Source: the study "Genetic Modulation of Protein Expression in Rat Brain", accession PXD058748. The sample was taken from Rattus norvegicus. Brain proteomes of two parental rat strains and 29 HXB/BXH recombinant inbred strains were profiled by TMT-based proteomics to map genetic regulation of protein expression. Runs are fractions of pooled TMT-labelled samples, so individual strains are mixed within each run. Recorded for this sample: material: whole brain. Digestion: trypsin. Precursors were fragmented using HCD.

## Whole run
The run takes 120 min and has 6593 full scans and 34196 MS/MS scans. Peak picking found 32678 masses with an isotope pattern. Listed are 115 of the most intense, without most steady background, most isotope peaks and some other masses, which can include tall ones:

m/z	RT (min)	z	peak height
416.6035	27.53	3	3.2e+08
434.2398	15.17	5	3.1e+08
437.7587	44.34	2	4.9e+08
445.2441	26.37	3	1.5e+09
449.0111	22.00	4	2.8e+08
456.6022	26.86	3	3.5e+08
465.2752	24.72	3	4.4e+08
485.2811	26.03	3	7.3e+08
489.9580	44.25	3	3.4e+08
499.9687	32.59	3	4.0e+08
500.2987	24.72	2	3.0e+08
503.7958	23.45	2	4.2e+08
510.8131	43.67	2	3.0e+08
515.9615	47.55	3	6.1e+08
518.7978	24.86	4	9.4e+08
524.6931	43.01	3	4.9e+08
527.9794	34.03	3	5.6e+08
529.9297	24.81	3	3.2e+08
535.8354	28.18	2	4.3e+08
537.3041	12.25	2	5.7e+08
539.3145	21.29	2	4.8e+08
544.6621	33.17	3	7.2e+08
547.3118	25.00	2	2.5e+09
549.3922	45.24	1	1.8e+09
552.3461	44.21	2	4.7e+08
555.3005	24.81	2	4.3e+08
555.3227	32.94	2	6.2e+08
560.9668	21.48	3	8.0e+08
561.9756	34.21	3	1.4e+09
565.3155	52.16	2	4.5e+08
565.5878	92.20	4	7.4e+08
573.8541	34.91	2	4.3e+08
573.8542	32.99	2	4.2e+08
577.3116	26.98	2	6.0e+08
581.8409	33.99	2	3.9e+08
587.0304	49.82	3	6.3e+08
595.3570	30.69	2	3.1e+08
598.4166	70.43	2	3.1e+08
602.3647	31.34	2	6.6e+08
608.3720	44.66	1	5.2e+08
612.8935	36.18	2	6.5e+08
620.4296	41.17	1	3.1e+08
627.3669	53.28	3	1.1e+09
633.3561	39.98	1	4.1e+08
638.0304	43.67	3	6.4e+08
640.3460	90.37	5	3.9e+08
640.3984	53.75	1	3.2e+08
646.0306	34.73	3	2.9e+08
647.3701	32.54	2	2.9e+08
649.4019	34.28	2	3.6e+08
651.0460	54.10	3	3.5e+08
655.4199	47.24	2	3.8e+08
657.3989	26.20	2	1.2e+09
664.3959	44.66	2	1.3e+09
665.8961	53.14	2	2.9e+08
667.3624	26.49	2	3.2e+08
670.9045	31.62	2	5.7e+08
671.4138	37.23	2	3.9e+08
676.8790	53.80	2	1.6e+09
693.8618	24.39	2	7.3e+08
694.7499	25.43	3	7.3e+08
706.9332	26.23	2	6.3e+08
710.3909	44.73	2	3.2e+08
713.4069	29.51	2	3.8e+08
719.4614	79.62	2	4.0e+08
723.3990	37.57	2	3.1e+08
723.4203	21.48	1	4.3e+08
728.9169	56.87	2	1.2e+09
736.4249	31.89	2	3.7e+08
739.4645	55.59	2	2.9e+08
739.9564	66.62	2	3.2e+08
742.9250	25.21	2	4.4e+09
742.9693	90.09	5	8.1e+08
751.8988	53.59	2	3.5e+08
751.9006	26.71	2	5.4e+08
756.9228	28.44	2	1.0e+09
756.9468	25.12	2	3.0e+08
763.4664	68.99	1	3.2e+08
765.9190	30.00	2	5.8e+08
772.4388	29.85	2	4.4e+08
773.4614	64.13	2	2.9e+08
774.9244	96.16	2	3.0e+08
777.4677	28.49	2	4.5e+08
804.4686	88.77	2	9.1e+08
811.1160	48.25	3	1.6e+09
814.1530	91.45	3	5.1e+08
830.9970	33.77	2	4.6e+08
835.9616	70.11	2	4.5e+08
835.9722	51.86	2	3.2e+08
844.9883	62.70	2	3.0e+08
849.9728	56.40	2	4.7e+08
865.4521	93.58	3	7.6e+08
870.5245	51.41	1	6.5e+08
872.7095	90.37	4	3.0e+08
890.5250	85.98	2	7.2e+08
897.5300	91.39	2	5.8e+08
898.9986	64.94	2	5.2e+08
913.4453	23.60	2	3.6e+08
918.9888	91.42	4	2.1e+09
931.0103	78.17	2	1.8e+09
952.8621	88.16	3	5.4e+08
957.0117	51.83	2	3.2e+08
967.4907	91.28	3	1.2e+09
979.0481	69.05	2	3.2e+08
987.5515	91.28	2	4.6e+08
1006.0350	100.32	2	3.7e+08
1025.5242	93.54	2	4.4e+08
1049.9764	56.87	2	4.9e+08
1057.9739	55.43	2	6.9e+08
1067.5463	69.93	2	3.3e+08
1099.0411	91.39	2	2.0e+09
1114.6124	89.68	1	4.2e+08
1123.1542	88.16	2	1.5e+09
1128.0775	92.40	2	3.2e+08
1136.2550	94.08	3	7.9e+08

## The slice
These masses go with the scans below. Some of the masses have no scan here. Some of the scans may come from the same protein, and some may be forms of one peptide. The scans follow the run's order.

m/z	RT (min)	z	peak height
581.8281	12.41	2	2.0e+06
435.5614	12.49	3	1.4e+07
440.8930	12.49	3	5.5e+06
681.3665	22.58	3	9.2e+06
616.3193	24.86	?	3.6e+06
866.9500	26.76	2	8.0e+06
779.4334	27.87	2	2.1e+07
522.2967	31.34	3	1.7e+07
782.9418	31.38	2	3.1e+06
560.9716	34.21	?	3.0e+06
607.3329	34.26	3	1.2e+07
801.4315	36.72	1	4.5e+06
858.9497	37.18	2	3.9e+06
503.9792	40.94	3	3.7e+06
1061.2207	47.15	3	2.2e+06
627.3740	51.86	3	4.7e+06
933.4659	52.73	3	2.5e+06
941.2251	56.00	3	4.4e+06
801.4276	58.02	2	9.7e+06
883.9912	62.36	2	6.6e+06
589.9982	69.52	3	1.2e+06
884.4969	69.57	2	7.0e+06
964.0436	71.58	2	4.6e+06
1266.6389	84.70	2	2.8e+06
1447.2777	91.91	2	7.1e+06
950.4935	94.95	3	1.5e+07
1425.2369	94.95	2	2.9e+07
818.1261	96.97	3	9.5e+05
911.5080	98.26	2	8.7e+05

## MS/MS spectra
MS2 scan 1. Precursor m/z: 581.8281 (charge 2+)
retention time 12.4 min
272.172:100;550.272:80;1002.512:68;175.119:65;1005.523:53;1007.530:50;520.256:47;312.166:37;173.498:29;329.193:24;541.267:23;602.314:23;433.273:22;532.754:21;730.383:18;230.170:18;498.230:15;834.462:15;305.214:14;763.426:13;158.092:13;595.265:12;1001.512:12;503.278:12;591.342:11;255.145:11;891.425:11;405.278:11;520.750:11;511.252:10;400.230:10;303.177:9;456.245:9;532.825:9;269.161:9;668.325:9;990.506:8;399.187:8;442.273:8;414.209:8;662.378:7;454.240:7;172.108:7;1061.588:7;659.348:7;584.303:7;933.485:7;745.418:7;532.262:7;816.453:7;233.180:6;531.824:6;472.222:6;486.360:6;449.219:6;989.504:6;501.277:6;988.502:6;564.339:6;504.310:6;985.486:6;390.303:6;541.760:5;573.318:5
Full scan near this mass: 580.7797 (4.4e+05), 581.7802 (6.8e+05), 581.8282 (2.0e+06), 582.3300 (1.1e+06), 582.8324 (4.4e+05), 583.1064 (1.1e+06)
Annotated peaks: 158.092 -> y1-NH3, 175.119 -> y1, 305.214 -> intact tag, 312.166 -> y3-NH3, 329.193 -> y3, 400.230 -> y4, 405.278 -> a1, 433.273 -> b1, 501.277 -> y5, 504.310 -> b2, 573.318 -> precursor-NH3^2, 591.342 -> b3, 659.348 -> y7, 662.378 -> b4, 730.383 -> y8, 745.418 -> b5-H2O, 763.426 -> b5, 816.453 -> b6-H2O, 834.462 -> b6
Peptide candidates: {"(+304.21)-QASATAPGR": 0.99}
From: Protein bassoon (Bsn, O88778)

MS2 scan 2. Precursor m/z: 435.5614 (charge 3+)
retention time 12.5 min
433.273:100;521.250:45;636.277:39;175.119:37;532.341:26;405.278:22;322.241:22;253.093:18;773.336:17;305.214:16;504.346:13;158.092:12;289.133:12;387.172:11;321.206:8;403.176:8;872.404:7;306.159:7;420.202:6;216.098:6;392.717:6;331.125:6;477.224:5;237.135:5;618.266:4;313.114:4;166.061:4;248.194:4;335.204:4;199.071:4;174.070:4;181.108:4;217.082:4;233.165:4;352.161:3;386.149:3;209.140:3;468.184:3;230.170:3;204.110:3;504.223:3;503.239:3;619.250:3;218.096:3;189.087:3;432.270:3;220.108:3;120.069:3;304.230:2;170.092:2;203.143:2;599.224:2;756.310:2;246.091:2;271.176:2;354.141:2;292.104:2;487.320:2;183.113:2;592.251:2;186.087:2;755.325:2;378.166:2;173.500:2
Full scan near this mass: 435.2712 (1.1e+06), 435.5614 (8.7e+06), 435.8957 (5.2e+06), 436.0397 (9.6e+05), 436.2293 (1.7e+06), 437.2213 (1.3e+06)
Annotated peaks: 158.092 -> y1-NH3, 175.119 -> y1, 189.087 -> internal-DT-CO, 199.071 -> internal-DT-H2O, 209.140 -> internal-VH-CO, 216.098 -> internal-TN, 217.082 -> internal-DT, 218.096 -> internal-NM-CO, 237.135 -> internal-VH, 246.091 -> internal-NM, 253.093 -> internal-HD, 289.133 -> y2-NH3, 305.214 -> intact tag, 306.159 -> y2, 313.114 -> internal-DTN-H2O, 331.125 -> internal-DTN, 335.204 -> b3^2, 352.161 -> internal-VHD, 354.141 -> internal-HDT, 378.166 -> y6-H2O^2, 387.172 -> y6^2, 392.717 -> b4^2, 403.176 -> y3-NH3, 405.278 -> a1, 420.202 -> y3, 433.273 -> b1, 468.184 -> internal-HDTN, 503.239 -> y4-H2O, 504.223 -> y4-NH3, 504.346 -> a2, 521.250 -> y4, 532.341 -> b2, 618.266 -> y5-H2O, 619.250 -> y5-NH3, 636.277 -> y5, 755.325 -> y6-H2O, 756.310 -> y6-NH3, 773.336 -> y6, 872.404 -> y7
Peptide candidates: {"(+304.21)-QVHDTNMR": 0.99}
From: Synaptic vesicle glycoprotein 2B (Sv2b, Q63564) (or a close relative)

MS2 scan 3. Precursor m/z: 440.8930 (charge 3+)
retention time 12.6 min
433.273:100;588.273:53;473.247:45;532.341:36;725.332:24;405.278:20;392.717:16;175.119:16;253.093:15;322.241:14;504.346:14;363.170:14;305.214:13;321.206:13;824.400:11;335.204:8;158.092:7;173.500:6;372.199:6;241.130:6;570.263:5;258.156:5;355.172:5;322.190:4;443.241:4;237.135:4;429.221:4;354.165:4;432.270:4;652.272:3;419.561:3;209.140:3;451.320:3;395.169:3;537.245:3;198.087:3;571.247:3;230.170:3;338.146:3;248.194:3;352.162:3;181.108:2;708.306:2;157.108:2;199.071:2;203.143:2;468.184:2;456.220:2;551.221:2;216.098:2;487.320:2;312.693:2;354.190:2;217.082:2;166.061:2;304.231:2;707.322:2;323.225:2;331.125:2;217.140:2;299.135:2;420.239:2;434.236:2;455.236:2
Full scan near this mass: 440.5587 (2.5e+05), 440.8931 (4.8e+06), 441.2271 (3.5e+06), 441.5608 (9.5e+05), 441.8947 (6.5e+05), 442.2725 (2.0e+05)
Relative to scan 2, this peptide measures about 15.99 Da heavier. Recurring here: that scan's b1, b2, b3^2, b4^2 and y1. Shifted by that mass, divided by the ion's charge: that scan's y4 to 537.245, y5 to 652.272, y6^2 to 395.169.
Annotated peaks: 157.108 -> y1-H2O, 158.092 -> y1-NH3, 175.119 -> y1, 198.087 -> internal-TN-H2O, 199.071 -> internal-DT-H2O, 209.140 -> internal-VH-CO, 216.098 -> internal-TN, 217.082 -> internal-DT, 237.135 -> internal-VH, 253.093 -> internal-HD, 258.156 -> y2-CH4SO, 305.214 -> intact tag, 331.125 -> internal-DTN, 335.204 -> b3^2, 352.162 -> internal-VHD, 363.170 -> y6-CH4SO^2, 372.199 -> y3-CH4SO, 392.717 -> b4^2, 395.169 -> y6^2, 405.278 -> a1, 419.561 -> precursor-CH4SO^3, 433.273 -> b1, 434.236 -> b5-H2O^2, 443.241 -> b5^2, 468.184 -> internal-HDTN, 473.247 -> y4-CH4SO, 504.346 -> a2, 532.341 -> b2, 537.245 -> y4, 588.273 -> y5-CH4SO, 652.272 -> y5, 725.332 -> y6-CH4SO, 824.400 -> y7-CH4SO
Peptide candidates: {"(+304.21)-QVHDTNM(+15.99)R": 0.99}
From: Synaptic vesicle glycoprotein 2B (Sv2b, Q63564) (or a close relative)

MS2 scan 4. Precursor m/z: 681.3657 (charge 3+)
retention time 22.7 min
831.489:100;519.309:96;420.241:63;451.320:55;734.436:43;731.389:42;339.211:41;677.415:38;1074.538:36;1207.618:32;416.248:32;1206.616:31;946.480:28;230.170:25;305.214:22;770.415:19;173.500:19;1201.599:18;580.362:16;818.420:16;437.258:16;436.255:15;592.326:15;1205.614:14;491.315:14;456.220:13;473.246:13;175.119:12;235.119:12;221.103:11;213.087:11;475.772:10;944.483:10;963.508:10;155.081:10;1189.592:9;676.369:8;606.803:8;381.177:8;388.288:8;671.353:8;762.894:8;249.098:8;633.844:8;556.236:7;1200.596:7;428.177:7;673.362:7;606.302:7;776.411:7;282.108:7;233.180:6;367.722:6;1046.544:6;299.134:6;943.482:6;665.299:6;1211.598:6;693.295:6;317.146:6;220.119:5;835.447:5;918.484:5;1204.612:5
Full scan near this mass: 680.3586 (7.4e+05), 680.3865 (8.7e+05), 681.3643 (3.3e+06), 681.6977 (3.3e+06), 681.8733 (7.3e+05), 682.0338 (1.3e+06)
Annotated peaks: 155.081 -> internal-PG, 213.087 -> internal-PD, 235.119 -> internal-HP, 305.214 -> intact tag, 339.211 -> y3^2, 367.722 -> y4^2, 381.177 -> internal-PGPE, 416.248 -> y5^2, 420.241 -> b1, 428.177 -> internal-PDSQ, 451.320 -> y1, 475.772 -> y6-H2O^2, 491.315 -> a2, 519.309 -> b2, 556.236 -> internal-PDSQQ, 580.362 -> y2, 606.302 -> b8^2, 606.803 -> b8^2+i, 677.415 -> y3, 693.295 -> internal-PDSQQH, 731.389 -> b4, 734.436 -> y4, 818.420 -> b5, 831.489 -> y5, 918.484 -> a6, 946.480 -> b6, 1046.544 -> a7, 1074.538 -> b7, 1211.598 -> b8
Peptide candidates: {"(+304.21)-DVPDSQQHPGPEK(+304.21)": 0.99}
From: Bromodomain containing 4 (Brd4, D3ZGX8)

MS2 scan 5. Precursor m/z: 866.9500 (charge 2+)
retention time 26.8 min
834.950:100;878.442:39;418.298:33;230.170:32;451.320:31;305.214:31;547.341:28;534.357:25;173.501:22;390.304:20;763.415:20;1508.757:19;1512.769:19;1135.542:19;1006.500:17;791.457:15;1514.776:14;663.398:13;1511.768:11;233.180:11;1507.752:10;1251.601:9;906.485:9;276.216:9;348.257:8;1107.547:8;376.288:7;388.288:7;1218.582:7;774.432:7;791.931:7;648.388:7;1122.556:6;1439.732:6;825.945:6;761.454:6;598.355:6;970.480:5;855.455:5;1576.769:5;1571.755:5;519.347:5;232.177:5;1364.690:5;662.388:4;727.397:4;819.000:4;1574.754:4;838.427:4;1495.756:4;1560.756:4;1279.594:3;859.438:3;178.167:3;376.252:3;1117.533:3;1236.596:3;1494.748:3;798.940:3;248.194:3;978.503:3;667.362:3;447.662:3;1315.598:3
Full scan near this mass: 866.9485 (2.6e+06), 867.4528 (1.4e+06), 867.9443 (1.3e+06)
Annotated peaks: 305.214 -> intact tag, 390.304 -> a1, 418.298 -> b1, 451.320 -> y1, 519.347 -> a2, 534.357 -> y2-CH4SO, 547.341 -> b2, 598.355 -> y2, 648.388 -> b3, 663.398 -> y3-CH4SO, 727.397 -> y3, 763.415 -> b4, 791.457 -> y4-CH4SO, 834.950 -> precursor-CH4SO^2, 838.427 -> y4-NH3, 855.455 -> y4, 878.442 -> b5, 906.485 -> y5-CH4SO, 970.480 -> y5, 978.503 -> a6, 1006.500 -> b6, 1107.547 -> a7, 1117.533 -> b7-H2O, 1122.556 -> y7-CH4SO, 1135.542 -> b7, 1218.582 -> b8-CH4SO, 1251.601 -> y8-CH4SO, 1315.598 -> y8
Peptide candidates: {"(+304.21)-LETDDQEM(+15.99)K(+304.21)": 0.99}
From: Calcium/calmodulin-dependent protein kinase type IV (Camk4, P13234)

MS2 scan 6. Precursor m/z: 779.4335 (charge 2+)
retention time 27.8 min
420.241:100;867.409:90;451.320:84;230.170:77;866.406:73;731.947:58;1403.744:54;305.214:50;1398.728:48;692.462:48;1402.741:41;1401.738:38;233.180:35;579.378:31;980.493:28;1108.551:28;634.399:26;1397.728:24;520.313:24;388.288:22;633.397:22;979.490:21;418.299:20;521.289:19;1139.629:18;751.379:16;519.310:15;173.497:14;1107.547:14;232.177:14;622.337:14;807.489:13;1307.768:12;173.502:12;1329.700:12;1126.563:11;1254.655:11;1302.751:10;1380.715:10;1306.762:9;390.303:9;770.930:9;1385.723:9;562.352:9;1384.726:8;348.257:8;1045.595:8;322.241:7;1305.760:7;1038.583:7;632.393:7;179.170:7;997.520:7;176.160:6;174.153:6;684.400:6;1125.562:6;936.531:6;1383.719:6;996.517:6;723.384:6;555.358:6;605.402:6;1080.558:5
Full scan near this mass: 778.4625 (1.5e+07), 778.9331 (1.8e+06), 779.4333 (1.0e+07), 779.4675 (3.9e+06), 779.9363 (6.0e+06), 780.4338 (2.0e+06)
Annotated peaks: 305.214 -> intact tag, 420.241 -> b1, 451.320 -> y1, 521.289 -> b2, 562.352 -> y2-NH3, 579.378 -> y2, 622.337 -> b3, 692.462 -> y3, 723.384 -> a4, 751.379 -> b4, 807.489 -> y4, 866.406 -> b5, 936.531 -> y5, 979.490 -> b6, 1107.547 -> b7
Peptide candidates: {"(+304.21)-DTTEDLQK(+304.21)": 0.99}
From: GOLD domain-containing protein (Tmed8, A0ABK0M1P8)

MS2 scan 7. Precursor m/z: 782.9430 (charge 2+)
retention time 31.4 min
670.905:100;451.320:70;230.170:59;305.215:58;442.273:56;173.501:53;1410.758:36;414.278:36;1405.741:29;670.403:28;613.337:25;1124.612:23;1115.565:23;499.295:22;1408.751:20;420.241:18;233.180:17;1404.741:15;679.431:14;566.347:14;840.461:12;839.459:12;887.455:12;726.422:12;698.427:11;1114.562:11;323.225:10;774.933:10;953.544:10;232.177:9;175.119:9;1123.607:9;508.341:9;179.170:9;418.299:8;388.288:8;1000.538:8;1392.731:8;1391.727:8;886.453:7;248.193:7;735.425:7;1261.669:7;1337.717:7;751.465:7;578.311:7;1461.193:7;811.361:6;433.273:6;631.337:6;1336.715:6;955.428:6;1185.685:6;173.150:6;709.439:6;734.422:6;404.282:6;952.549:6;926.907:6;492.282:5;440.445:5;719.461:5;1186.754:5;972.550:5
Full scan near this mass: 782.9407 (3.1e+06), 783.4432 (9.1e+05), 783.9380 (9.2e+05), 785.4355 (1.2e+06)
Annotated peaks: 305.215 -> intact tag, 414.278 -> a1, 442.273 -> b1, 451.320 -> y1, 499.295 -> b2, 566.347 -> y2, 613.337 -> b3, 679.431 -> y3, 698.427 -> a4, 726.422 -> b4, 839.459 -> y4, 840.461 -> y4+i, 886.453 -> b5, 952.549 -> y5, 1114.562 -> b7, 1123.607 -> y7
Peptide candidates: {"(+304.21)-HGNLC(+57.02)LDK(+304.21)": 0.99}
From: UDP-N-acetylglucosamine--peptide N-acetylglucosaminyltransferase 110 kDa subunit (Ogt, P56558)

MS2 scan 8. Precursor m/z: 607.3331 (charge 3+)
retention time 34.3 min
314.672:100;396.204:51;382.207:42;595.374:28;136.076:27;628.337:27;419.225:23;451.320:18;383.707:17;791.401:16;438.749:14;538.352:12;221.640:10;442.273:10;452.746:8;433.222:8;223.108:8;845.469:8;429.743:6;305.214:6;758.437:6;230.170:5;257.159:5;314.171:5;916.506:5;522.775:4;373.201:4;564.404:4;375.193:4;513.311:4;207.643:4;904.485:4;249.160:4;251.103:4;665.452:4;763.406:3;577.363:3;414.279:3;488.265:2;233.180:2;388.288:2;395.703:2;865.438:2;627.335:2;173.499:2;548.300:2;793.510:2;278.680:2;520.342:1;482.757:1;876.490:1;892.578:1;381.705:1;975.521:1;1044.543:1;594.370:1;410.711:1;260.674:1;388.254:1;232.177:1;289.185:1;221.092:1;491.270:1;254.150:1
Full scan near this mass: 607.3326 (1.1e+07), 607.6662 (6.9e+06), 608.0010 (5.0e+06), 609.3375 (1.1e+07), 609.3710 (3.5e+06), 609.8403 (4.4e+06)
Annotated peaks: 136.076 -> imm. Y, 221.092 -> internal-YG, 221.640 -> b1^2, 223.108 -> internal-SY-CO, 251.103 -> internal-SY, 257.159 -> b2^2, 260.674 -> y2-H2O^2, 289.185 -> y3-H2O^2, 305.214 -> intact tag, 314.672 -> b3^2, 396.204 -> b4^2, 414.279 -> a1, 442.273 -> b1, 451.320 -> y1, 452.746 -> b5^2, 488.265 -> b6^2, 513.311 -> b2, 520.342 -> y2-H2O, 522.775 -> b7-H2O^2, 538.352 -> y2, 577.363 -> y3-H2O, 595.374 -> y3, 628.337 -> b3, 758.437 -> y4, 763.406 -> a4, 791.401 -> b4, 845.469 -> y5, 876.490 -> a5, 904.485 -> b5, 916.506 -> y6, 975.521 -> b6, 1044.543 -> b7-H2O
Peptide candidates: {"(+304.21)-HADYIASYGSK(+304.21)": 0.99}
From: Geranylgeranyl transferase type-2 subunit beta (Rabggtb, Q08603)

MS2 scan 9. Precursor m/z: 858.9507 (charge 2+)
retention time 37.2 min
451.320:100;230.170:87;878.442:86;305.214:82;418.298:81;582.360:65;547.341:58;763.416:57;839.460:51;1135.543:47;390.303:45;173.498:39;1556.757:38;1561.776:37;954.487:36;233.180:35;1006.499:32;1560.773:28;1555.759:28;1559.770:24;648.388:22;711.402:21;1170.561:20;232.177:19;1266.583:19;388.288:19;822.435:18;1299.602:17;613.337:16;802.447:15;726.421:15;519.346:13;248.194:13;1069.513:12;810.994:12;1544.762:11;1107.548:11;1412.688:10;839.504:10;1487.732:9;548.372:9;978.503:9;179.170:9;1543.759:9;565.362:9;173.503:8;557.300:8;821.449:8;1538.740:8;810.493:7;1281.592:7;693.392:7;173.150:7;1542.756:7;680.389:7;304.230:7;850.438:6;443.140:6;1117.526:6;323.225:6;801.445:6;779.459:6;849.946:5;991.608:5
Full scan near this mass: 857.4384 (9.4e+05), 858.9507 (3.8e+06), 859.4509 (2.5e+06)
Compared with scan 5, the neutral mass is about 16.00 Da lighter. The peaks in common include that scan's b1, b2, b3, b4, b5, b6, b7 and y1. Moved by the same mass: scan 5's y2 to 582.360, y3 to 711.402, y4 to 839.460, y5 to 954.487, y8 to 1299.602.
Annotated peaks: 305.214 -> intact tag, 390.303 -> a1, 418.298 -> b1, 451.320 -> y1, 519.346 -> a2, 547.341 -> b2, 582.360 -> y2, 648.388 -> b3, 693.392 -> y3-H2O, 711.402 -> y3, 763.416 -> b4, 821.449 -> y4-H2O, 822.435 -> y4-NH3, 839.460 -> y4, 849.946 -> precursor-H2O^2, 850.438 -> precursor-NH3^2, 878.442 -> b5, 954.487 -> y5, 978.503 -> a6, 1006.499 -> b6, 1069.513 -> y6, 1107.548 -> a7, 1117.526 -> b7-H2O, 1135.543 -> b7, 1170.561 -> y7, 1266.583 -> b8, 1281.592 -> y8-H2O, 1299.602 -> y8
Peptide candidates: {"(+304.21)-LETDDQEMK(+304.21)": 0.99}
From: Calcium/calmodulin-dependent protein kinase type IV (Camk4, P13234)

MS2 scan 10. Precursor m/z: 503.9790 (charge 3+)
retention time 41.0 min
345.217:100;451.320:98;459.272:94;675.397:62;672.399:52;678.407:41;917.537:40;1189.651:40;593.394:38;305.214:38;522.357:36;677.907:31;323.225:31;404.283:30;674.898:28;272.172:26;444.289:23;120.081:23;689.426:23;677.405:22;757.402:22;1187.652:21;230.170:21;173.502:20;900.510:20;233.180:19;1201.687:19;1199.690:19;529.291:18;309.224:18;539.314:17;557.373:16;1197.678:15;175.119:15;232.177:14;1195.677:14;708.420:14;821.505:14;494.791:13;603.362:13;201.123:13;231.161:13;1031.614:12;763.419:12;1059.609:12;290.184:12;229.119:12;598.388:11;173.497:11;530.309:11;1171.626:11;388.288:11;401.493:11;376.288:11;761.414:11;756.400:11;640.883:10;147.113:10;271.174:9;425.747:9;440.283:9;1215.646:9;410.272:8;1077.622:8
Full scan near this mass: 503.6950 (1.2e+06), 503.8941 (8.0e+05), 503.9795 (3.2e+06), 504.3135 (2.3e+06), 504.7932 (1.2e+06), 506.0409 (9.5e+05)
Annotated peaks: 201.123 -> internal-LD-CO, 229.119 -> internal-LD, 231.161 -> b1^2, 305.214 -> intact tag, 345.217 -> b3^2, 451.320 -> y1, 459.272 -> b5^2, 494.791 -> b6^2, 522.357 -> y2, 530.309 -> b7^2, 557.373 -> b2-NH3, 593.394 -> y3, 672.399 -> b3-NH3, 689.426 -> b3, 708.420 -> y4, 821.505 -> y5, 900.510 -> b5-NH3, 917.537 -> b5, 1031.614 -> y7-H2O, 1059.609 -> b7
Peptide candidates: {"(+304.21)-RLDLDAAK(+304.21)": 0.99}
From: Endophilin-B1 (Sh3glb1, Q6AYE2)

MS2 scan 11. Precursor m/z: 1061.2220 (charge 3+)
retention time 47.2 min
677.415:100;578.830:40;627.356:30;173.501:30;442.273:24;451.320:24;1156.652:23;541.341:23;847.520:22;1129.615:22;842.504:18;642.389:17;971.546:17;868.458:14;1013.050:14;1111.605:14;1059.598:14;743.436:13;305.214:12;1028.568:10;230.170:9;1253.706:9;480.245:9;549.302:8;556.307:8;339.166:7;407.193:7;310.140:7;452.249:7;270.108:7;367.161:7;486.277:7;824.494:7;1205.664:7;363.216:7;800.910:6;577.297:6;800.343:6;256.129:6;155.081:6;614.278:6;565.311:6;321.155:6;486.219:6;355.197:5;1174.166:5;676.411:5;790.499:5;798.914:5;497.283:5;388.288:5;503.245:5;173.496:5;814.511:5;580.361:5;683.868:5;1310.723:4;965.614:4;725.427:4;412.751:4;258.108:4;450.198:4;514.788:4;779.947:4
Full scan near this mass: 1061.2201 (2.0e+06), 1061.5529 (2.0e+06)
Annotated peaks: 155.081 -> internal-PG, 256.129 -> internal-GTP, 258.108 -> internal-EQ, 270.108 -> internal-PDG, 305.214 -> intact tag, 310.140 -> internal-PPD, 363.216 -> b4-H2O^2, 367.161 -> internal-PPDG, 407.193 -> internal-PPPD, 412.751 -> b5-H2O^2, 442.273 -> b1, 451.320 -> y1, 480.245 -> internal-PPDGL, 486.219 -> internal-PGTTE, 486.277 -> b6^2, 514.788 -> b7^2, 541.341 -> b2, 556.307 -> b8-H2O^2, 565.311 -> b8^2, 577.297 -> internal-PPPDGL, 578.830 -> y8^2, 580.361 -> y2, 614.278 -> internal-PGTTEQ, 627.356 -> y9^2, 642.389 -> b3, 677.415 -> y3, 683.868 -> b11-H2O^2, 725.427 -> b4-H2O, 743.436 -> b4, 790.499 -> y4, 798.914 -> b13-H2O^2, 814.511 -> a5, 824.494 -> b5-H2O, 842.504 -> b5, 847.520 -> y5, 971.546 -> b6, 1028.568 -> b7, 1059.598 -> y7, 1111.605 -> b8-H2O, 1129.615 -> b8, 1156.652 -> y8, 1253.706 -> y9, 1310.723 -> y10
Peptide candidates: {"(+304.21)-HVTTVEGTPGTTEQEGPPPDGLPEK(+304.21)": 0.99}
From: AT-rich interaction domain 1A (Arid1a, D4A3E3)

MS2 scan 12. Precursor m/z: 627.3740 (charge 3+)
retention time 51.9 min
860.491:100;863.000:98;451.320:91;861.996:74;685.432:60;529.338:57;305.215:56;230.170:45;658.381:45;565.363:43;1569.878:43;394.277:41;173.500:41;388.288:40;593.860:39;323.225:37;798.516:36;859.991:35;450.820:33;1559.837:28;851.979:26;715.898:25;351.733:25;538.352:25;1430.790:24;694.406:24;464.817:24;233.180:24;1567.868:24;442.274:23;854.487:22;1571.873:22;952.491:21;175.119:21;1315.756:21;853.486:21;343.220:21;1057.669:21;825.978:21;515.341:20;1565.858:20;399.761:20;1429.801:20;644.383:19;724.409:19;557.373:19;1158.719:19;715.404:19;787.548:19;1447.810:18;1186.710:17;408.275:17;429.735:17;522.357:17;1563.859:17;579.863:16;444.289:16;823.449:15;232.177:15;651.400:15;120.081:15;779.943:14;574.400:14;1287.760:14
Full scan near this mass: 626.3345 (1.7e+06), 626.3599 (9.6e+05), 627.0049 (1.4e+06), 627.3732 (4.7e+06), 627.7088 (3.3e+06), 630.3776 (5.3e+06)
Annotated peaks: 305.215 -> intact tag, 343.220 -> b3-NH3^2, 351.733 -> b3^2, 399.761 -> b4-NH3^2, 408.275 -> b4^2, 451.320 -> y1, 464.817 -> b5^2, 529.338 -> b6^2, 557.373 -> b2-NH3, 565.363 -> y2, 574.400 -> b2, 593.860 -> b7^2, 658.381 -> b8^2, 685.432 -> b3-NH3, 694.406 -> y3, 715.404 -> b9^2, 798.516 -> b4-NH3, 823.449 -> y4, 952.491 -> y5, 1057.669 -> b6, 1158.719 -> a7, 1186.710 -> b7, 1287.760 -> a8, 1315.756 -> b8, 1429.801 -> b9
Peptide candidates: {"(+304.21)-RLQLLEEENK(+304.21)": 0.99}
From: Mitochondrial fission factor (Mff, A0A0G2K2M2)

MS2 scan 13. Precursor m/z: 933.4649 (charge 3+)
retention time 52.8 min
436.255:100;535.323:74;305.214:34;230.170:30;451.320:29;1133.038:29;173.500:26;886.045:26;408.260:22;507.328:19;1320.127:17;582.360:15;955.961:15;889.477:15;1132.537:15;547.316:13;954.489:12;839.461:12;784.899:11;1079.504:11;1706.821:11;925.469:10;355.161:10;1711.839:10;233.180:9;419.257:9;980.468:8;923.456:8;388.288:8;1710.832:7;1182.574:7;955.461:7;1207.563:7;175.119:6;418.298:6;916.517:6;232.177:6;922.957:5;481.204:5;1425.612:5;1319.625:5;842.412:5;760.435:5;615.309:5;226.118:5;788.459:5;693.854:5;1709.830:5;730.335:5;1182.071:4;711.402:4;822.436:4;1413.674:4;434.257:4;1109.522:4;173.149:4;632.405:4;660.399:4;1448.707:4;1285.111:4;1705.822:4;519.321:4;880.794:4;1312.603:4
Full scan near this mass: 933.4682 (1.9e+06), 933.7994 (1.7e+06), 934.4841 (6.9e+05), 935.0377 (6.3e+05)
Against scan 9, the neutral mass is about 1081.49 Da heavier. Shared peaks include scan 9's y1, y2, y3, y4 and y5.
Annotated peaks: 226.118 -> internal-PQ, 305.214 -> intact tag, 355.161 -> internal-PQE, 408.260 -> a1, 436.255 -> b1, 451.320 -> y1, 507.328 -> a2, 535.323 -> b2, 582.360 -> y2, 693.854 -> b9^2, 711.402 -> y3, 760.435 -> b4, 784.899 -> y10^2, 822.436 -> y4-NH3, 839.461 -> y4, 842.412 -> y11^2, 889.477 -> b5, 922.957 -> b13^2, 923.456 -> b13^2+i, 954.489 -> y5, 955.461 -> y13^2, 955.961 -> y13^2+i, 980.468 -> b14^2, 1132.537 -> y16^2, 1133.038 -> y16^2+i, 1182.071 -> y17^2, 1182.574 -> y17^2+i
Peptide candidates: {"(+304.21)-MVPQEPEDRLETDDQEMK(+304.21)": 0.99}
From: Calcium/calmodulin-dependent protein kinase type IV (Camk4, P13234)

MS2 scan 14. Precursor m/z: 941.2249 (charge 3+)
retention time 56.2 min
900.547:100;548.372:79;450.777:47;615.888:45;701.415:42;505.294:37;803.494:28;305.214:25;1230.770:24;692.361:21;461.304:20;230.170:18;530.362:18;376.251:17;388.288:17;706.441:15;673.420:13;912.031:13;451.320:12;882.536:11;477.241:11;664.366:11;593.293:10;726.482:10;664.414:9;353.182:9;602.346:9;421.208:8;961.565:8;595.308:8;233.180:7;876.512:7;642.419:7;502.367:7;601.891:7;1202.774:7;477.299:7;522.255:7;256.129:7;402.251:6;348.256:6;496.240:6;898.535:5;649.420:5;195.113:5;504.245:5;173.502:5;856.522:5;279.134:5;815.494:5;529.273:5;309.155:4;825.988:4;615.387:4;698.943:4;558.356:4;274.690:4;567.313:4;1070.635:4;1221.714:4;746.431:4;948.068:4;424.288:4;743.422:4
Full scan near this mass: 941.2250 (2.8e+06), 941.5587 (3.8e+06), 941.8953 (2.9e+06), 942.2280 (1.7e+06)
Annotated peaks: 195.113 -> internal-PP, 256.129 -> internal-PGT, 274.690 -> y2^2, 305.214 -> intact tag, 348.256 -> a1, 353.182 -> internal-PPGT, 376.251 -> b1, 402.251 -> y5^2, 421.208 -> internal-PPPE, 450.777 -> y6^2, 451.320 -> y1, 477.299 -> a2, 496.240 -> internal-PPETA, 505.294 -> b2, 522.255 -> internal-PPPET, 530.362 -> y2-H2O, 548.372 -> y2, 593.293 -> internal-PPPETA, 595.308 -> internal-PPETAV, 602.346 -> b3, 615.888 -> b6^2, 649.420 -> y3, 664.414 -> b7^2, 673.420 -> a4, 701.415 -> b4, 706.441 -> y4, 726.482 -> internal-PVPK(+304.21), 803.494 -> y5, 825.988 -> b10^2, 876.512 -> b11^2, 882.536 -> y6-H2O, 900.547 -> y6, 912.031 -> b12^2, 961.565 -> b13^2, 1202.774 -> a6, 1230.770 -> b6
Peptide candidates: {"(+304.21)-AEPVPK(+304.21)PPPETAVPPGTPK(+304.21)": 0.99}
From: Protein bassoon (Bsn, O88778)

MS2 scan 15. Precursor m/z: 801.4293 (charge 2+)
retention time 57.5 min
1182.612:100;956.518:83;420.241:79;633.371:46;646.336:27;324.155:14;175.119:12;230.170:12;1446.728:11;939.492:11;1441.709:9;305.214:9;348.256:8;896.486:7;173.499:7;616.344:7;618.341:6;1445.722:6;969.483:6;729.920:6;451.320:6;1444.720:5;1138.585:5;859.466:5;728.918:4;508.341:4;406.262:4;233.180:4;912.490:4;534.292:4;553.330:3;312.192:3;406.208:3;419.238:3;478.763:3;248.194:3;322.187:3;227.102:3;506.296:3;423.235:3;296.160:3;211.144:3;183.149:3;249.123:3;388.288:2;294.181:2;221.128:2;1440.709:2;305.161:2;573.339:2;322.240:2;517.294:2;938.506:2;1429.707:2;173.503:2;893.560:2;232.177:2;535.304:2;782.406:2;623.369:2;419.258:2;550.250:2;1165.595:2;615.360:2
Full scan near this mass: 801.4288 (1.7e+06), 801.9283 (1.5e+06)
Annotated peaks: 175.119 -> y1, 183.149 -> internal-PL-CO, 211.144 -> internal-PL, 221.128 -> internal-TF-CO, 227.102 -> internal-PE, 249.123 -> internal-TF, 294.181 -> internal-PLT-H2O, 305.161 -> y2-NH3, 305.214 -> intact tag, 312.192 -> internal-PLT, 322.187 -> y2, 324.155 -> internal-PEP, 406.208 -> y3-NH3, 420.241 -> b1, 423.235 -> y3, 478.763 -> y8^2, 517.294 -> b2, 534.292 -> internal-PPEPL, 550.250 -> internal-PEPPE, 615.360 -> y5-H2O, 616.344 -> y5-NH3, 618.341 -> a3, 633.371 -> y5, 646.336 -> b3, 859.466 -> y7, 938.506 -> y8-H2O, 939.492 -> y8-NH3, 956.518 -> y8, 969.483 -> b6, 1165.595 -> y10-NH3, 1182.612 -> y10
Peptide candidates: {"(+304.21)-DPEPPEPLTFR": 0.99}
From: Protein bassoon (Bsn, O88778)

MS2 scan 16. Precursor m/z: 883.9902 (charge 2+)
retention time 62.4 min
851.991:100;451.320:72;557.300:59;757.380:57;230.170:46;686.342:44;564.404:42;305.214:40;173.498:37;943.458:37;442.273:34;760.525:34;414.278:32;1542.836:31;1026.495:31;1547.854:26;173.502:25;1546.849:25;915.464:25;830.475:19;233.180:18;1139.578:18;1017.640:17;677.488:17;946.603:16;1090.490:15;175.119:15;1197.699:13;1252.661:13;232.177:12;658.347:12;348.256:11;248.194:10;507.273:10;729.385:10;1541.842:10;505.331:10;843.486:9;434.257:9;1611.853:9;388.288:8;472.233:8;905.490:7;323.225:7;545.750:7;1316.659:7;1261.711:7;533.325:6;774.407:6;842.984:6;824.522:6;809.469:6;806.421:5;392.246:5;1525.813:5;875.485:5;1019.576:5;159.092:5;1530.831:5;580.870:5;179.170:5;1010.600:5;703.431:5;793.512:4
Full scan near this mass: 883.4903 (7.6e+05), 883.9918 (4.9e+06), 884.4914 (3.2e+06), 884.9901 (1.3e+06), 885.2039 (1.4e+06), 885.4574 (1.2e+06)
Annotated peaks: 159.092 -> imm. W, 305.214 -> intact tag, 414.278 -> a1, 442.273 -> b1, 451.320 -> y1, 472.233 -> b5^2, 545.750 -> b6^2, 557.300 -> b2, 564.404 -> y2, 658.347 -> a3, 677.488 -> y3, 686.342 -> b3, 729.385 -> a4, 757.380 -> b4, 760.525 -> y4-CH4SO, 824.522 -> y4, 851.991 -> precursor-CH4SO^2, 875.485 -> precursor-NH3^2, 915.464 -> a5, 943.458 -> b5, 946.603 -> y5-CH4SO, 1010.600 -> y5, 1017.640 -> y6-CH4SO, 1026.495 -> b6-CH4SO, 1090.490 -> b6, 1139.578 -> b7-CH4SO, 1252.661 -> b8-CH4SO, 1261.711 -> y8-CH4SO, 1316.659 -> b8
Peptide candidates: {"(+304.21)-HDEAWM(+15.99)ILK(+304.21)": 0.99}
From: Synaptic vesicle glycoprotein 2B (Sv2b, Q63564) (or a close relative)

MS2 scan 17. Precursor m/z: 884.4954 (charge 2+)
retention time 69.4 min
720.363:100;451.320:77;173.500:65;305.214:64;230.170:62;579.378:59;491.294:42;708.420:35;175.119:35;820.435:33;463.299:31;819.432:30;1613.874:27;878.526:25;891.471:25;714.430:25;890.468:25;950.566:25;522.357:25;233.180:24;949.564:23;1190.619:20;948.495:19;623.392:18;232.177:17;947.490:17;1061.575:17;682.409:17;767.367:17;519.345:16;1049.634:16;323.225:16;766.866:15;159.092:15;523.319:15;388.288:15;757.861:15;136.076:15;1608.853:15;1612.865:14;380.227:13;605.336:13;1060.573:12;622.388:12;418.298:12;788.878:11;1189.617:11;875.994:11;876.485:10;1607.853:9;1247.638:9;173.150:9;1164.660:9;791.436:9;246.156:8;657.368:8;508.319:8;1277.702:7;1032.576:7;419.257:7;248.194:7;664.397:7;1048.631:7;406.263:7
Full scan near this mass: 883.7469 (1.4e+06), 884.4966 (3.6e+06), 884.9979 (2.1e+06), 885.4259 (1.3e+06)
Annotated peaks: 159.092 -> imm. W, 305.214 -> intact tag, 451.320 -> y1, 463.299 -> a1, 491.294 -> b1, 522.357 -> y2, 579.378 -> y3, 605.336 -> b2, 708.420 -> y4, 720.363 -> b3, 791.436 -> a4, 819.432 -> b4, 878.526 -> y6, 890.468 -> b5, 891.471 -> b5+i, 947.490 -> b6, 948.495 -> b6+i, 949.564 -> y7, 950.566 -> y7+i, 1032.576 -> a7, 1048.631 -> y8, 1060.573 -> b7, 1189.617 -> b8, 1277.702 -> y10
Peptide candidates: {"(+304.21)-WNDVAGLEGAK(+304.21)": 0.99}
From: Vacuolar protein sorting-associated protein 4A (Vps4a, Q793F9)

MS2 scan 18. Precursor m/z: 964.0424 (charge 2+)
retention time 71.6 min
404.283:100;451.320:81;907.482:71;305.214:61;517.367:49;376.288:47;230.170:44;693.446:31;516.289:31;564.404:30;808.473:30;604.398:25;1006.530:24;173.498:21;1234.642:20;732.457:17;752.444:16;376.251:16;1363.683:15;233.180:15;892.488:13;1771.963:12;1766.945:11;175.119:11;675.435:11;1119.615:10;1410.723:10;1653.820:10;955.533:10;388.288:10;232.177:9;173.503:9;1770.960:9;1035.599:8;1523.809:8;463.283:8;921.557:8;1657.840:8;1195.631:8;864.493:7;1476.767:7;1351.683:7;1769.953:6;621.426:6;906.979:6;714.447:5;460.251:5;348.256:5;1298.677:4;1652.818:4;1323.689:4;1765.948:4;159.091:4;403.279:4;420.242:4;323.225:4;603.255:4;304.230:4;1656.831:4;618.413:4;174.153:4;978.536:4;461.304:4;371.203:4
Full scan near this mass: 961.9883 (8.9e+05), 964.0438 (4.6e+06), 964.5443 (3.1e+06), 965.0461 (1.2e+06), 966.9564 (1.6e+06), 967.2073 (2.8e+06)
Annotated peaks: 305.214 -> intact tag, 376.288 -> a1, 404.283 -> b1, 451.320 -> y1, 517.367 -> b2, 564.404 -> y2, 604.398 -> b3, 675.435 -> y3-H2O, 693.446 -> y3, 714.447 -> b4-H2O, 732.457 -> b4, 808.473 -> y4, 864.493 -> a5, 892.488 -> b5, 921.557 -> y5, 955.533 -> precursor-NH3^2, 978.536 -> a6, 1006.530 -> b6, 1035.599 -> y6, 1119.615 -> b7, 1195.631 -> y7, 1234.642 -> b8, 1323.689 -> y8, 1363.683 -> b9, 1410.723 -> y9, 1476.767 -> b10, 1523.809 -> y10
Peptide candidates: {"(+304.21)-VLSQC(+57.02)NIDELK(+304.21)": 0.99}
From: Kinase D-interacting substrate of 220 kDa (Kidins220, Q9EQG6)

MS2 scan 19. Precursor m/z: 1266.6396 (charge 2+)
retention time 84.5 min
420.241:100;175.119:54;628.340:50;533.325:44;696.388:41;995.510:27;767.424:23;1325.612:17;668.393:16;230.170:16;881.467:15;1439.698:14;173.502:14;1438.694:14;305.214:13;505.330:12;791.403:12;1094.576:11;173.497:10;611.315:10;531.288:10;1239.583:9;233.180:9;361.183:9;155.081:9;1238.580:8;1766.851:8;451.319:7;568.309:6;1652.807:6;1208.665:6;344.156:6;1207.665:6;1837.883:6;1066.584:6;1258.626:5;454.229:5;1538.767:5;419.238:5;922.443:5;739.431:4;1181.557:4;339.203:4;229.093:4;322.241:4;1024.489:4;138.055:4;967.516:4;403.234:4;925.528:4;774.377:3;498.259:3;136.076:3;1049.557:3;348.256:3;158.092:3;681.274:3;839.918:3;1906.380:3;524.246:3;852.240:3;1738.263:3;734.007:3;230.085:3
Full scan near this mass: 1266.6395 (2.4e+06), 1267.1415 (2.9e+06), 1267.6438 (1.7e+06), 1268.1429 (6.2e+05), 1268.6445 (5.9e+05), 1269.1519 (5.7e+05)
Annotated peaks: 136.076 -> imm. Y, 155.081 -> internal-PG, 158.092 -> y1-NH3, 175.119 -> y1, 229.093 -> internal-NN, 305.214 -> intact tag, 339.203 -> internal-PGIA, 344.156 -> y3-NH3, 361.183 -> y3, 420.241 -> b1, 454.229 -> internal-PGIAD, 505.330 -> a2, 531.288 -> y5, 533.325 -> b2, 611.315 -> y6-NH3, 628.340 -> y6, 668.393 -> a3, 696.388 -> b3, 739.431 -> a4, 767.424 -> b4, 774.377 -> y7-NH3, 791.403 -> y7, 881.467 -> b5, 922.443 -> y8, 967.516 -> a6, 995.510 -> b6, 1066.584 -> a7, 1094.576 -> b7, 1181.557 -> y11, 1207.665 -> b8, 1208.665 -> b8+i, 1238.580 -> y12, 1239.583 -> y12+i, 1325.612 -> y13, 1438.694 -> y14, 1439.698 -> y14+i
Peptide candidates: {"(+304.21)-DLYANNVLSGGTTMYPGIADR": 0.99}
From: Actin, aortic smooth muscle (Acta2, P62738) (or a close relative)

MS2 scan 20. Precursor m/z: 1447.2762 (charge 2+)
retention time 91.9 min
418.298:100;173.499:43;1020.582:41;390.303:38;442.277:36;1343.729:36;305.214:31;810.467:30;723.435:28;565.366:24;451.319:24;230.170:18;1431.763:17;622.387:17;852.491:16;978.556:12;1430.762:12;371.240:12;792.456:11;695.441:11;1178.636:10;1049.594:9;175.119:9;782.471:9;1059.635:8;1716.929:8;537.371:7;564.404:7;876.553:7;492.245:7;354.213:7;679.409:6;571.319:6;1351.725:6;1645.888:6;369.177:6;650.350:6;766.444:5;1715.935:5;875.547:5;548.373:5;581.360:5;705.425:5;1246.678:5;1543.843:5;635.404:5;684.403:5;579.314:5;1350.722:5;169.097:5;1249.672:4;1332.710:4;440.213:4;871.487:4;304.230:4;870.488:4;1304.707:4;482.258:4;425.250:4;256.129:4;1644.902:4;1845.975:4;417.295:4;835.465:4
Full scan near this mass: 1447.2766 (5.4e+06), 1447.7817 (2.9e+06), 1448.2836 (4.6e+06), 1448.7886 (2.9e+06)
Annotated peaks: 169.097 -> internal-PA, 175.119 -> y1, 256.129 -> internal-SPA, 305.214 -> intact tag, 354.213 -> y3-NH3, 369.177 -> internal-PAAE, 371.240 -> y3, 390.303 -> a1, 418.298 -> b1, 425.250 -> y4-NH3, 440.213 -> internal-PAAEA, 442.277 -> y4, 482.258 -> internal-PALEA, 492.245 -> internal-PPEPA, 537.371 -> a2, 565.366 -> b2, 571.319 -> y5, 579.314 -> internal-PAPALE, 622.387 -> b3, 684.403 -> y6, 695.441 -> a4, 705.425 -> b4-H2O, 723.435 -> b4, 782.471 -> a5, 792.456 -> b5-H2O, 810.467 -> b5, 835.465 -> y8-NH3, 852.491 -> y8, 978.556 -> b7, 1020.582 -> y10, 1049.594 -> b8, 1178.636 -> b9, 1246.678 -> y12, 1249.672 -> b10, 1332.710 -> b11-H2O, 1343.729 -> y13, 1350.722 -> b11, 1351.725 -> b11+i, 1430.762 -> y14, 1431.763 -> y14+i, 1543.843 -> y15, 1644.902 -> y16, 1715.935 -> y17, 1716.929 -> y17+i
Peptide candidates: {"(+304.21)-LFGTSPAAEATISPPEPAPALEAPVR": 0.90}
From: Rab-like protein 6 (Rabl6, A6JT87)

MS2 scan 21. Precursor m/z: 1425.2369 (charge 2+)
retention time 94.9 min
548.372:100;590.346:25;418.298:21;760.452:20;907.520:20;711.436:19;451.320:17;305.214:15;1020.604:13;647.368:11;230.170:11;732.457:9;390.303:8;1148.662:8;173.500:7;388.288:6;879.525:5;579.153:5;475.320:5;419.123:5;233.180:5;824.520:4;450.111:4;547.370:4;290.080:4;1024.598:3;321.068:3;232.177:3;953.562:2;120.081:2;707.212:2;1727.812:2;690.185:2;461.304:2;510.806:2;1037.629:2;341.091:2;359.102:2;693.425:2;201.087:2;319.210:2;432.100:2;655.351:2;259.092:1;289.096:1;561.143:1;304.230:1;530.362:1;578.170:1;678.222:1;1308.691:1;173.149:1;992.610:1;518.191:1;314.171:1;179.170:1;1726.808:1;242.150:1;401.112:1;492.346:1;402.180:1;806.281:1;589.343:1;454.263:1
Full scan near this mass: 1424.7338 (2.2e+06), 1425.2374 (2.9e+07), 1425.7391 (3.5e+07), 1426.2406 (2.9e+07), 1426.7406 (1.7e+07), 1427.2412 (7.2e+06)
Annotated peaks: 120.081 -> imm. F, 201.087 -> internal-AE, 242.150 -> internal-LQ, 259.092 -> internal-EE, 289.096 -> internal-QC(+57.02), 290.080 -> internal-C(+57.02)E, 305.214 -> intact tag, 314.171 -> internal-AEL, 321.068 -> internal-C(+57.02)C(+57.02), 390.303 -> a1, 401.112 -> internal-C(+57.02)EE-H2O, 402.180 -> internal-LQC(+57.02), 418.298 -> b1, 419.123 -> internal-C(+57.02)EE, 432.100 -> internal-C(+57.02)C(+57.02)E-H2O, 450.111 -> internal-C(+57.02)C(+57.02)E, 451.320 -> y1, 475.320 -> b2, 518.191 -> internal-C(+57.02)EEV, 530.362 -> y2-H2O, 548.372 -> y2, 578.170 -> internal-QC(+57.02)C(+57.02)E, 579.153 -> internal-C(+57.02)C(+57.02)EE, 590.346 -> b3, 647.368 -> b4, 693.425 -> y3-H2O, 711.436 -> y3, 732.457 -> a5, 760.452 -> b5, 824.520 -> y4, 879.525 -> a6, 907.520 -> b6, 953.562 -> y5, 992.610 -> a7, 1020.604 -> b7, 1024.598 -> y6, 1148.662 -> b8, 1308.691 -> b9, 1726.808 -> b12, 1727.812 -> b12+i
Peptide candidates: {"(+304.21)-LGDGLFLQC(+57.02)C(+57.02)EEVAELYPK(+304.21)": 0.99}
From: Isocitrate dehydrogenase [NAD] subunit beta, mitochondrial (Idh3B, Q68FX0)

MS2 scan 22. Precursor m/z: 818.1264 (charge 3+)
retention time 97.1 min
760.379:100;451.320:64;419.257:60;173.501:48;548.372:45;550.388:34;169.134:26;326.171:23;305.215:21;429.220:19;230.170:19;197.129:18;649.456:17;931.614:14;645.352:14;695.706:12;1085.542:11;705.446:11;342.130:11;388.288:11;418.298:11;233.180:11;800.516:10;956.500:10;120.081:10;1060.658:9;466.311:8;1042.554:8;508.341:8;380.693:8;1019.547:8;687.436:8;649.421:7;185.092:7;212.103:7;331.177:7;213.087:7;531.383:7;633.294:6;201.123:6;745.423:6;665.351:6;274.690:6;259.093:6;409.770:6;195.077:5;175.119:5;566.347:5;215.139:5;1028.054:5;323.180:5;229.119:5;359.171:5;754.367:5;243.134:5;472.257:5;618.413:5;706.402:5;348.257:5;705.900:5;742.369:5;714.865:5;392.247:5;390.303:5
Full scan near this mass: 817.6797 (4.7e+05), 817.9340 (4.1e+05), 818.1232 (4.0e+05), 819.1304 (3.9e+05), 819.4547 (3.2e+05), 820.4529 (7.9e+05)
Annotated peaks: 274.690 -> y2^2, 305.215 -> intact tag, 390.303 -> a1, 418.298 -> b1, 451.320 -> y1, 531.383 -> b2, 548.372 -> y2, 618.413 -> b3, 649.421 -> y3, 687.436 -> b4-H2O, 705.446 -> b4, 800.516 -> b5-H2O, 931.614 -> b6, 1060.658 -> b7
Peptide candidates: {"(+304.21)-LLSSILEEQLDEETPK(+304.21)": 0.99}
From: Sacsin (Sacs, D4A1D3)

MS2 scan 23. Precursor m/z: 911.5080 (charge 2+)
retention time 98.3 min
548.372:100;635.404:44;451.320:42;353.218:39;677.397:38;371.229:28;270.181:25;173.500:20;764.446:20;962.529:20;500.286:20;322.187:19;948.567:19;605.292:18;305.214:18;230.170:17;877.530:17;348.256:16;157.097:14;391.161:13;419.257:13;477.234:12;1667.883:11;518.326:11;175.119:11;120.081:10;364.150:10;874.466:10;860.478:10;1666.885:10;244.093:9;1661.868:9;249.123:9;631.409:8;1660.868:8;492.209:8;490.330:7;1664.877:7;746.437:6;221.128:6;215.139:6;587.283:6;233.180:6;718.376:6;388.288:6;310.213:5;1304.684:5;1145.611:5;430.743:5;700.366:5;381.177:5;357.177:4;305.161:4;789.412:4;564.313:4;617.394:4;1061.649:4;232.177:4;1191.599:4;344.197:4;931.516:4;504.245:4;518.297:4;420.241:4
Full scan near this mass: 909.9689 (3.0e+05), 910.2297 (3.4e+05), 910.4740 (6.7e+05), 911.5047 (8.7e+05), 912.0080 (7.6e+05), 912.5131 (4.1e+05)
Annotated peaks: 120.081 -> imm. F, 175.119 -> y1, 305.161 -> y2-NH3, 305.214 -> intact tag, 322.187 -> y2, 419.257 -> b1, 490.330 -> a2, 518.326 -> b2, 564.313 -> y4, 631.409 -> b3, 677.397 -> y5, 860.478 -> b5, 874.466 -> y7-NH3, 931.516 -> b6, 962.529 -> y8, 1145.611 -> b8, 1191.599 -> y10, 1304.684 -> y11
Peptide candidates: {"(+304.21)-NVLNDAVDLLEFR": 0.99}
From: Intraflagellar transport protein 80 homolog (Ift80, Q66HB3)

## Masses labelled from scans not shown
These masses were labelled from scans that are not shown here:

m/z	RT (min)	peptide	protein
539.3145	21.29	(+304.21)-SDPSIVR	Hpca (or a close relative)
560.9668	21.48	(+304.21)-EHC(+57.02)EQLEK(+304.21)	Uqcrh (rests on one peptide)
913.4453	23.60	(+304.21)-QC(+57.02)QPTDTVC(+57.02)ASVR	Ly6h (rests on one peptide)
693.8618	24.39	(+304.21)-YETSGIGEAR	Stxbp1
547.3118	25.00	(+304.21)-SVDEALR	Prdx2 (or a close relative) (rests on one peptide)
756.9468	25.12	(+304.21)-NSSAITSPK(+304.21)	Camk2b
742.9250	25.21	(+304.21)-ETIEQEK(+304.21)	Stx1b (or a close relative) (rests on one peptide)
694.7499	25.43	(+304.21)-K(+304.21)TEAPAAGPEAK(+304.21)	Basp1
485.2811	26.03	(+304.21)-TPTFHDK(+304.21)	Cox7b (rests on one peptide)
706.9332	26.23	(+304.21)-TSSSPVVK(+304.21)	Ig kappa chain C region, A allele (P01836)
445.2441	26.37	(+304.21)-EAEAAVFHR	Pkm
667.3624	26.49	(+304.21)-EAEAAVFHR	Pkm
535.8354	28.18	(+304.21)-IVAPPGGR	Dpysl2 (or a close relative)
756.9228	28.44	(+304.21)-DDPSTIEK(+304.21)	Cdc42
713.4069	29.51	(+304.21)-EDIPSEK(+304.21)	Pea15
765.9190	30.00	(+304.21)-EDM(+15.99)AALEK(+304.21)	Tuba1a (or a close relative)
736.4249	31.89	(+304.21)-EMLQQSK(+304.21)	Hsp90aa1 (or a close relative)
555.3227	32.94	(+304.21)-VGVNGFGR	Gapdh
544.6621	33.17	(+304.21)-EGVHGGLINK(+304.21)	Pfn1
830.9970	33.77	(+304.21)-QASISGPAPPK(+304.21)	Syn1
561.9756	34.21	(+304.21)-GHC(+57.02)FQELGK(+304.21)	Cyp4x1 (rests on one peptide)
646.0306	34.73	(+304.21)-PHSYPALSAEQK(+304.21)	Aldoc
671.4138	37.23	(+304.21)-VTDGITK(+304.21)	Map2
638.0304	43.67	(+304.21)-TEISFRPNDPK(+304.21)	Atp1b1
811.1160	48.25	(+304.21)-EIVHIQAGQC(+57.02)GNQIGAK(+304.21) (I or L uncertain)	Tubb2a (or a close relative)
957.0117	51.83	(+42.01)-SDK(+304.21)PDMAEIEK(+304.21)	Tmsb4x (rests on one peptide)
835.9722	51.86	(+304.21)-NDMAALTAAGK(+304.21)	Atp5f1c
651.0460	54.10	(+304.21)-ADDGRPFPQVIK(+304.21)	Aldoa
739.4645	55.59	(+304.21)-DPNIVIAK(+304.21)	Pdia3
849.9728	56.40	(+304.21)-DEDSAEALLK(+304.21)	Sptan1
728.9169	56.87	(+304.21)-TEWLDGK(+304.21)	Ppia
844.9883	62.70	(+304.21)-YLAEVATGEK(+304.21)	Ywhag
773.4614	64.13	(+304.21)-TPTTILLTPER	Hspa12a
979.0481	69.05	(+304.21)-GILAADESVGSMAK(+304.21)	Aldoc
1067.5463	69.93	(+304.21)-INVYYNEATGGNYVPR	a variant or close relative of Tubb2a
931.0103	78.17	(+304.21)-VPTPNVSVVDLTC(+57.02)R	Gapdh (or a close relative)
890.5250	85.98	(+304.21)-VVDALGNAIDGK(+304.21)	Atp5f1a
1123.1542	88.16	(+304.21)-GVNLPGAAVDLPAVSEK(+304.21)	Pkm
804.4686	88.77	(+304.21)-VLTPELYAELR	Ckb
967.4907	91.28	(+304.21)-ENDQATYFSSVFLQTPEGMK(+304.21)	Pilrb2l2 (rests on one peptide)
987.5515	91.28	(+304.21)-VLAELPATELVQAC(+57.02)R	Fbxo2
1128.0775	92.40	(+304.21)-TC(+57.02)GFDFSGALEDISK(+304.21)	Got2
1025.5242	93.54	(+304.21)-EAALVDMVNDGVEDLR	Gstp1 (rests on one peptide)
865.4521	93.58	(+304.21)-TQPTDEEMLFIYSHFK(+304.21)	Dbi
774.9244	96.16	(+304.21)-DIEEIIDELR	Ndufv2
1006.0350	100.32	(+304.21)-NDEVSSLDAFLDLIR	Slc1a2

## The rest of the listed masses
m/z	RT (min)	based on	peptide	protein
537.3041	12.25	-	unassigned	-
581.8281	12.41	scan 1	(+304.21)-QASATAPGR	Bsn
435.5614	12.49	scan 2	(+304.21)-QVHDTNMR	Sv2b (or a close relative)
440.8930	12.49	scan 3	(+304.21)-QVHDTNM(+15.99)R	Sv2b (or a close relative)
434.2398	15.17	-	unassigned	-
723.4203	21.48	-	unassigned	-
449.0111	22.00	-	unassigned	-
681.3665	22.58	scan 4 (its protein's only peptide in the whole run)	(+304.21)-DVPDSQQHPGPEK(+304.21)	Brd4 (rests on one peptide)
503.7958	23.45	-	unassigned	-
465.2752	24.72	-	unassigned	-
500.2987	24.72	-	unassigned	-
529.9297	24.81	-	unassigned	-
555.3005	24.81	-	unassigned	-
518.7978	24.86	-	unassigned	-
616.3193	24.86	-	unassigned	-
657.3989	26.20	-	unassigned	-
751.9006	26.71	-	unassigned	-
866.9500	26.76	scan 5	(+304.21)-LETDDQEM(+15.99)K(+304.21)	Camk4
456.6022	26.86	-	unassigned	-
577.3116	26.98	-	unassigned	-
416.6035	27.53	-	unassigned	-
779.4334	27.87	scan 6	(+304.21)-DTTEDLQK(+304.21)	Tmed8
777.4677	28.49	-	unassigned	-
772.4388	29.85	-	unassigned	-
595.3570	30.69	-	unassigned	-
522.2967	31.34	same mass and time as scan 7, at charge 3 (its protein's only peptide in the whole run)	(+304.21)-HGNLC(+57.02)LDK(+304.21)	Ogt (rests on one peptide)
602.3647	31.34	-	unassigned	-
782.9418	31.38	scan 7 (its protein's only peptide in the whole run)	(+304.21)-HGNLC(+57.02)LDK(+304.21)	Ogt (rests on one peptide)
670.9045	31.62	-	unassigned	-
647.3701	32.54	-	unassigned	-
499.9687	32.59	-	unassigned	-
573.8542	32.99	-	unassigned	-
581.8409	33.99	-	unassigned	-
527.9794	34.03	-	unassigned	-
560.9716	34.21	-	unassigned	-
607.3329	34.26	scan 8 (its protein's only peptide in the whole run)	(+304.21)-HADYIASYGSK(+304.21)	Rabggtb (rests on one peptide)
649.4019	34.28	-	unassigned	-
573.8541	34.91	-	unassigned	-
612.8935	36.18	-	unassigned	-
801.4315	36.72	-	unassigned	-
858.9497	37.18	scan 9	(+304.21)-LETDDQEMK(+304.21)	Camk4
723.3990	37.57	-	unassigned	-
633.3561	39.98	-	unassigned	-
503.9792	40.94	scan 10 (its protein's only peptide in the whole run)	(+304.21)-RLDLDAAK(+304.21)	Sh3glb1 (rests on one peptide)
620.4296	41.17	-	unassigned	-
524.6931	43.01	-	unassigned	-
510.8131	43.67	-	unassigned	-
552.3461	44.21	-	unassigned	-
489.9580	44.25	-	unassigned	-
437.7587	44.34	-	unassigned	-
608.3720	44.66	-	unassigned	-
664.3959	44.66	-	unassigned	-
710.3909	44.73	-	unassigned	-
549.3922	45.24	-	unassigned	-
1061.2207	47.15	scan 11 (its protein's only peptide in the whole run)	(+304.21)-HVTTVEGTPGTTEQEGPPPDGLPEK(+304.21)	Arid1a (rests on one peptide)
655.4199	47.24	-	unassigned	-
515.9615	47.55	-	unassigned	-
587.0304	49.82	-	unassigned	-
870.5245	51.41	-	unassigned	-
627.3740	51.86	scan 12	(+304.21)-RLQLLEEENK(+304.21)	Mff
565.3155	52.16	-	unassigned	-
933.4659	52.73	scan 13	(+304.21)-MVPQEPEDRLETDDQEMK(+304.21)	Camk4
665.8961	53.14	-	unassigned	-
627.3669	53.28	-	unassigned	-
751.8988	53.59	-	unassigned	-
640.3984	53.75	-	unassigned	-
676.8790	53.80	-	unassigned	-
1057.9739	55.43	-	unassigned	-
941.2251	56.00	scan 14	(+304.21)-AEPVPK(+304.21)PPPETAVPPGTPK(+304.21)	Bsn
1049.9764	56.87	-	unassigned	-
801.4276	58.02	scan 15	(+304.21)-DPEPPEPLTFR	Bsn
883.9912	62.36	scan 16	(+304.21)-HDEAWM(+15.99)ILK(+304.21)	Sv2b (or a close relative)
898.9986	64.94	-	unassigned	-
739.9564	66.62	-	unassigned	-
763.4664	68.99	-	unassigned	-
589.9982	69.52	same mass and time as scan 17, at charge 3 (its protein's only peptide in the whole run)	(+304.21)-WNDVAGLEGAK(+304.21)	Vps4a (rests on one peptide)
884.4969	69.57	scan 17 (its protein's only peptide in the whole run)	(+304.21)-WNDVAGLEGAK(+304.21)	Vps4a (rests on one peptide)
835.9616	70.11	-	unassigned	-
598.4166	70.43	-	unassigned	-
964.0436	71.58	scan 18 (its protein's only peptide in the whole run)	(+304.21)-VLSQC(+57.02)NIDELK(+304.21)	Kidins220 (rests on one peptide)
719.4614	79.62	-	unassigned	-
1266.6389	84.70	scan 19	(+304.21)-DLYANNVLSGGTTMYPGIADR	Acta2 (or a close relative)
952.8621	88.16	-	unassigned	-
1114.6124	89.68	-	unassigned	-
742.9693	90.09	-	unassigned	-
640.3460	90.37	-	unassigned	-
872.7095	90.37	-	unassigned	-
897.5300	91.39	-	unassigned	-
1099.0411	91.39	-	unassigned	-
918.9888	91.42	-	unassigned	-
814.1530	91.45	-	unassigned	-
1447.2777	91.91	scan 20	(+304.21)-LFGTSPAAEATISPPEPAPALEAPVR	Rabl6
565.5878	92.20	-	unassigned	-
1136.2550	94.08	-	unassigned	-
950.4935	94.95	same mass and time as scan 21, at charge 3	(+304.21)-LGDGLFLQC(+57.02)C(+57.02)EEVAELYPK(+304.21)	Idh3B
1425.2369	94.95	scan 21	(+304.21)-LGDGLFLQC(+57.02)C(+57.02)EEVAELYPK(+304.21)	Idh3B
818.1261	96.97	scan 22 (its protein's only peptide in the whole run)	(+304.21)-LLSSILEEQLDEETPK(+304.21)	Sacs (rests on one peptide)
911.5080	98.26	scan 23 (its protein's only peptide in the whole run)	(+304.21)-NVLNDAVDLLEFR	Ift80 (rests on one peptide)

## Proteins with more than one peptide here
- Scans 1, 14 and 15: 3 peptides of Protein bassoon (Bsn, O88778). These scans cover residues 95-103, 613-631 and 1939-1949 of its 3938 residues.
- Scans 2, 3 and 16: 2 peptides of Synaptic vesicle glycoprotein 2B (Sv2b, Q63564). These scans cover residues 310-326 of its 683 residues. Each could also come from a close relative.
- Scans 5, 9 and 13: 2 peptides of Calcium/calmodulin-dependent protein kinase type IV (Camk4, P13234). These scans cover residues 417-434 of its 474 residues.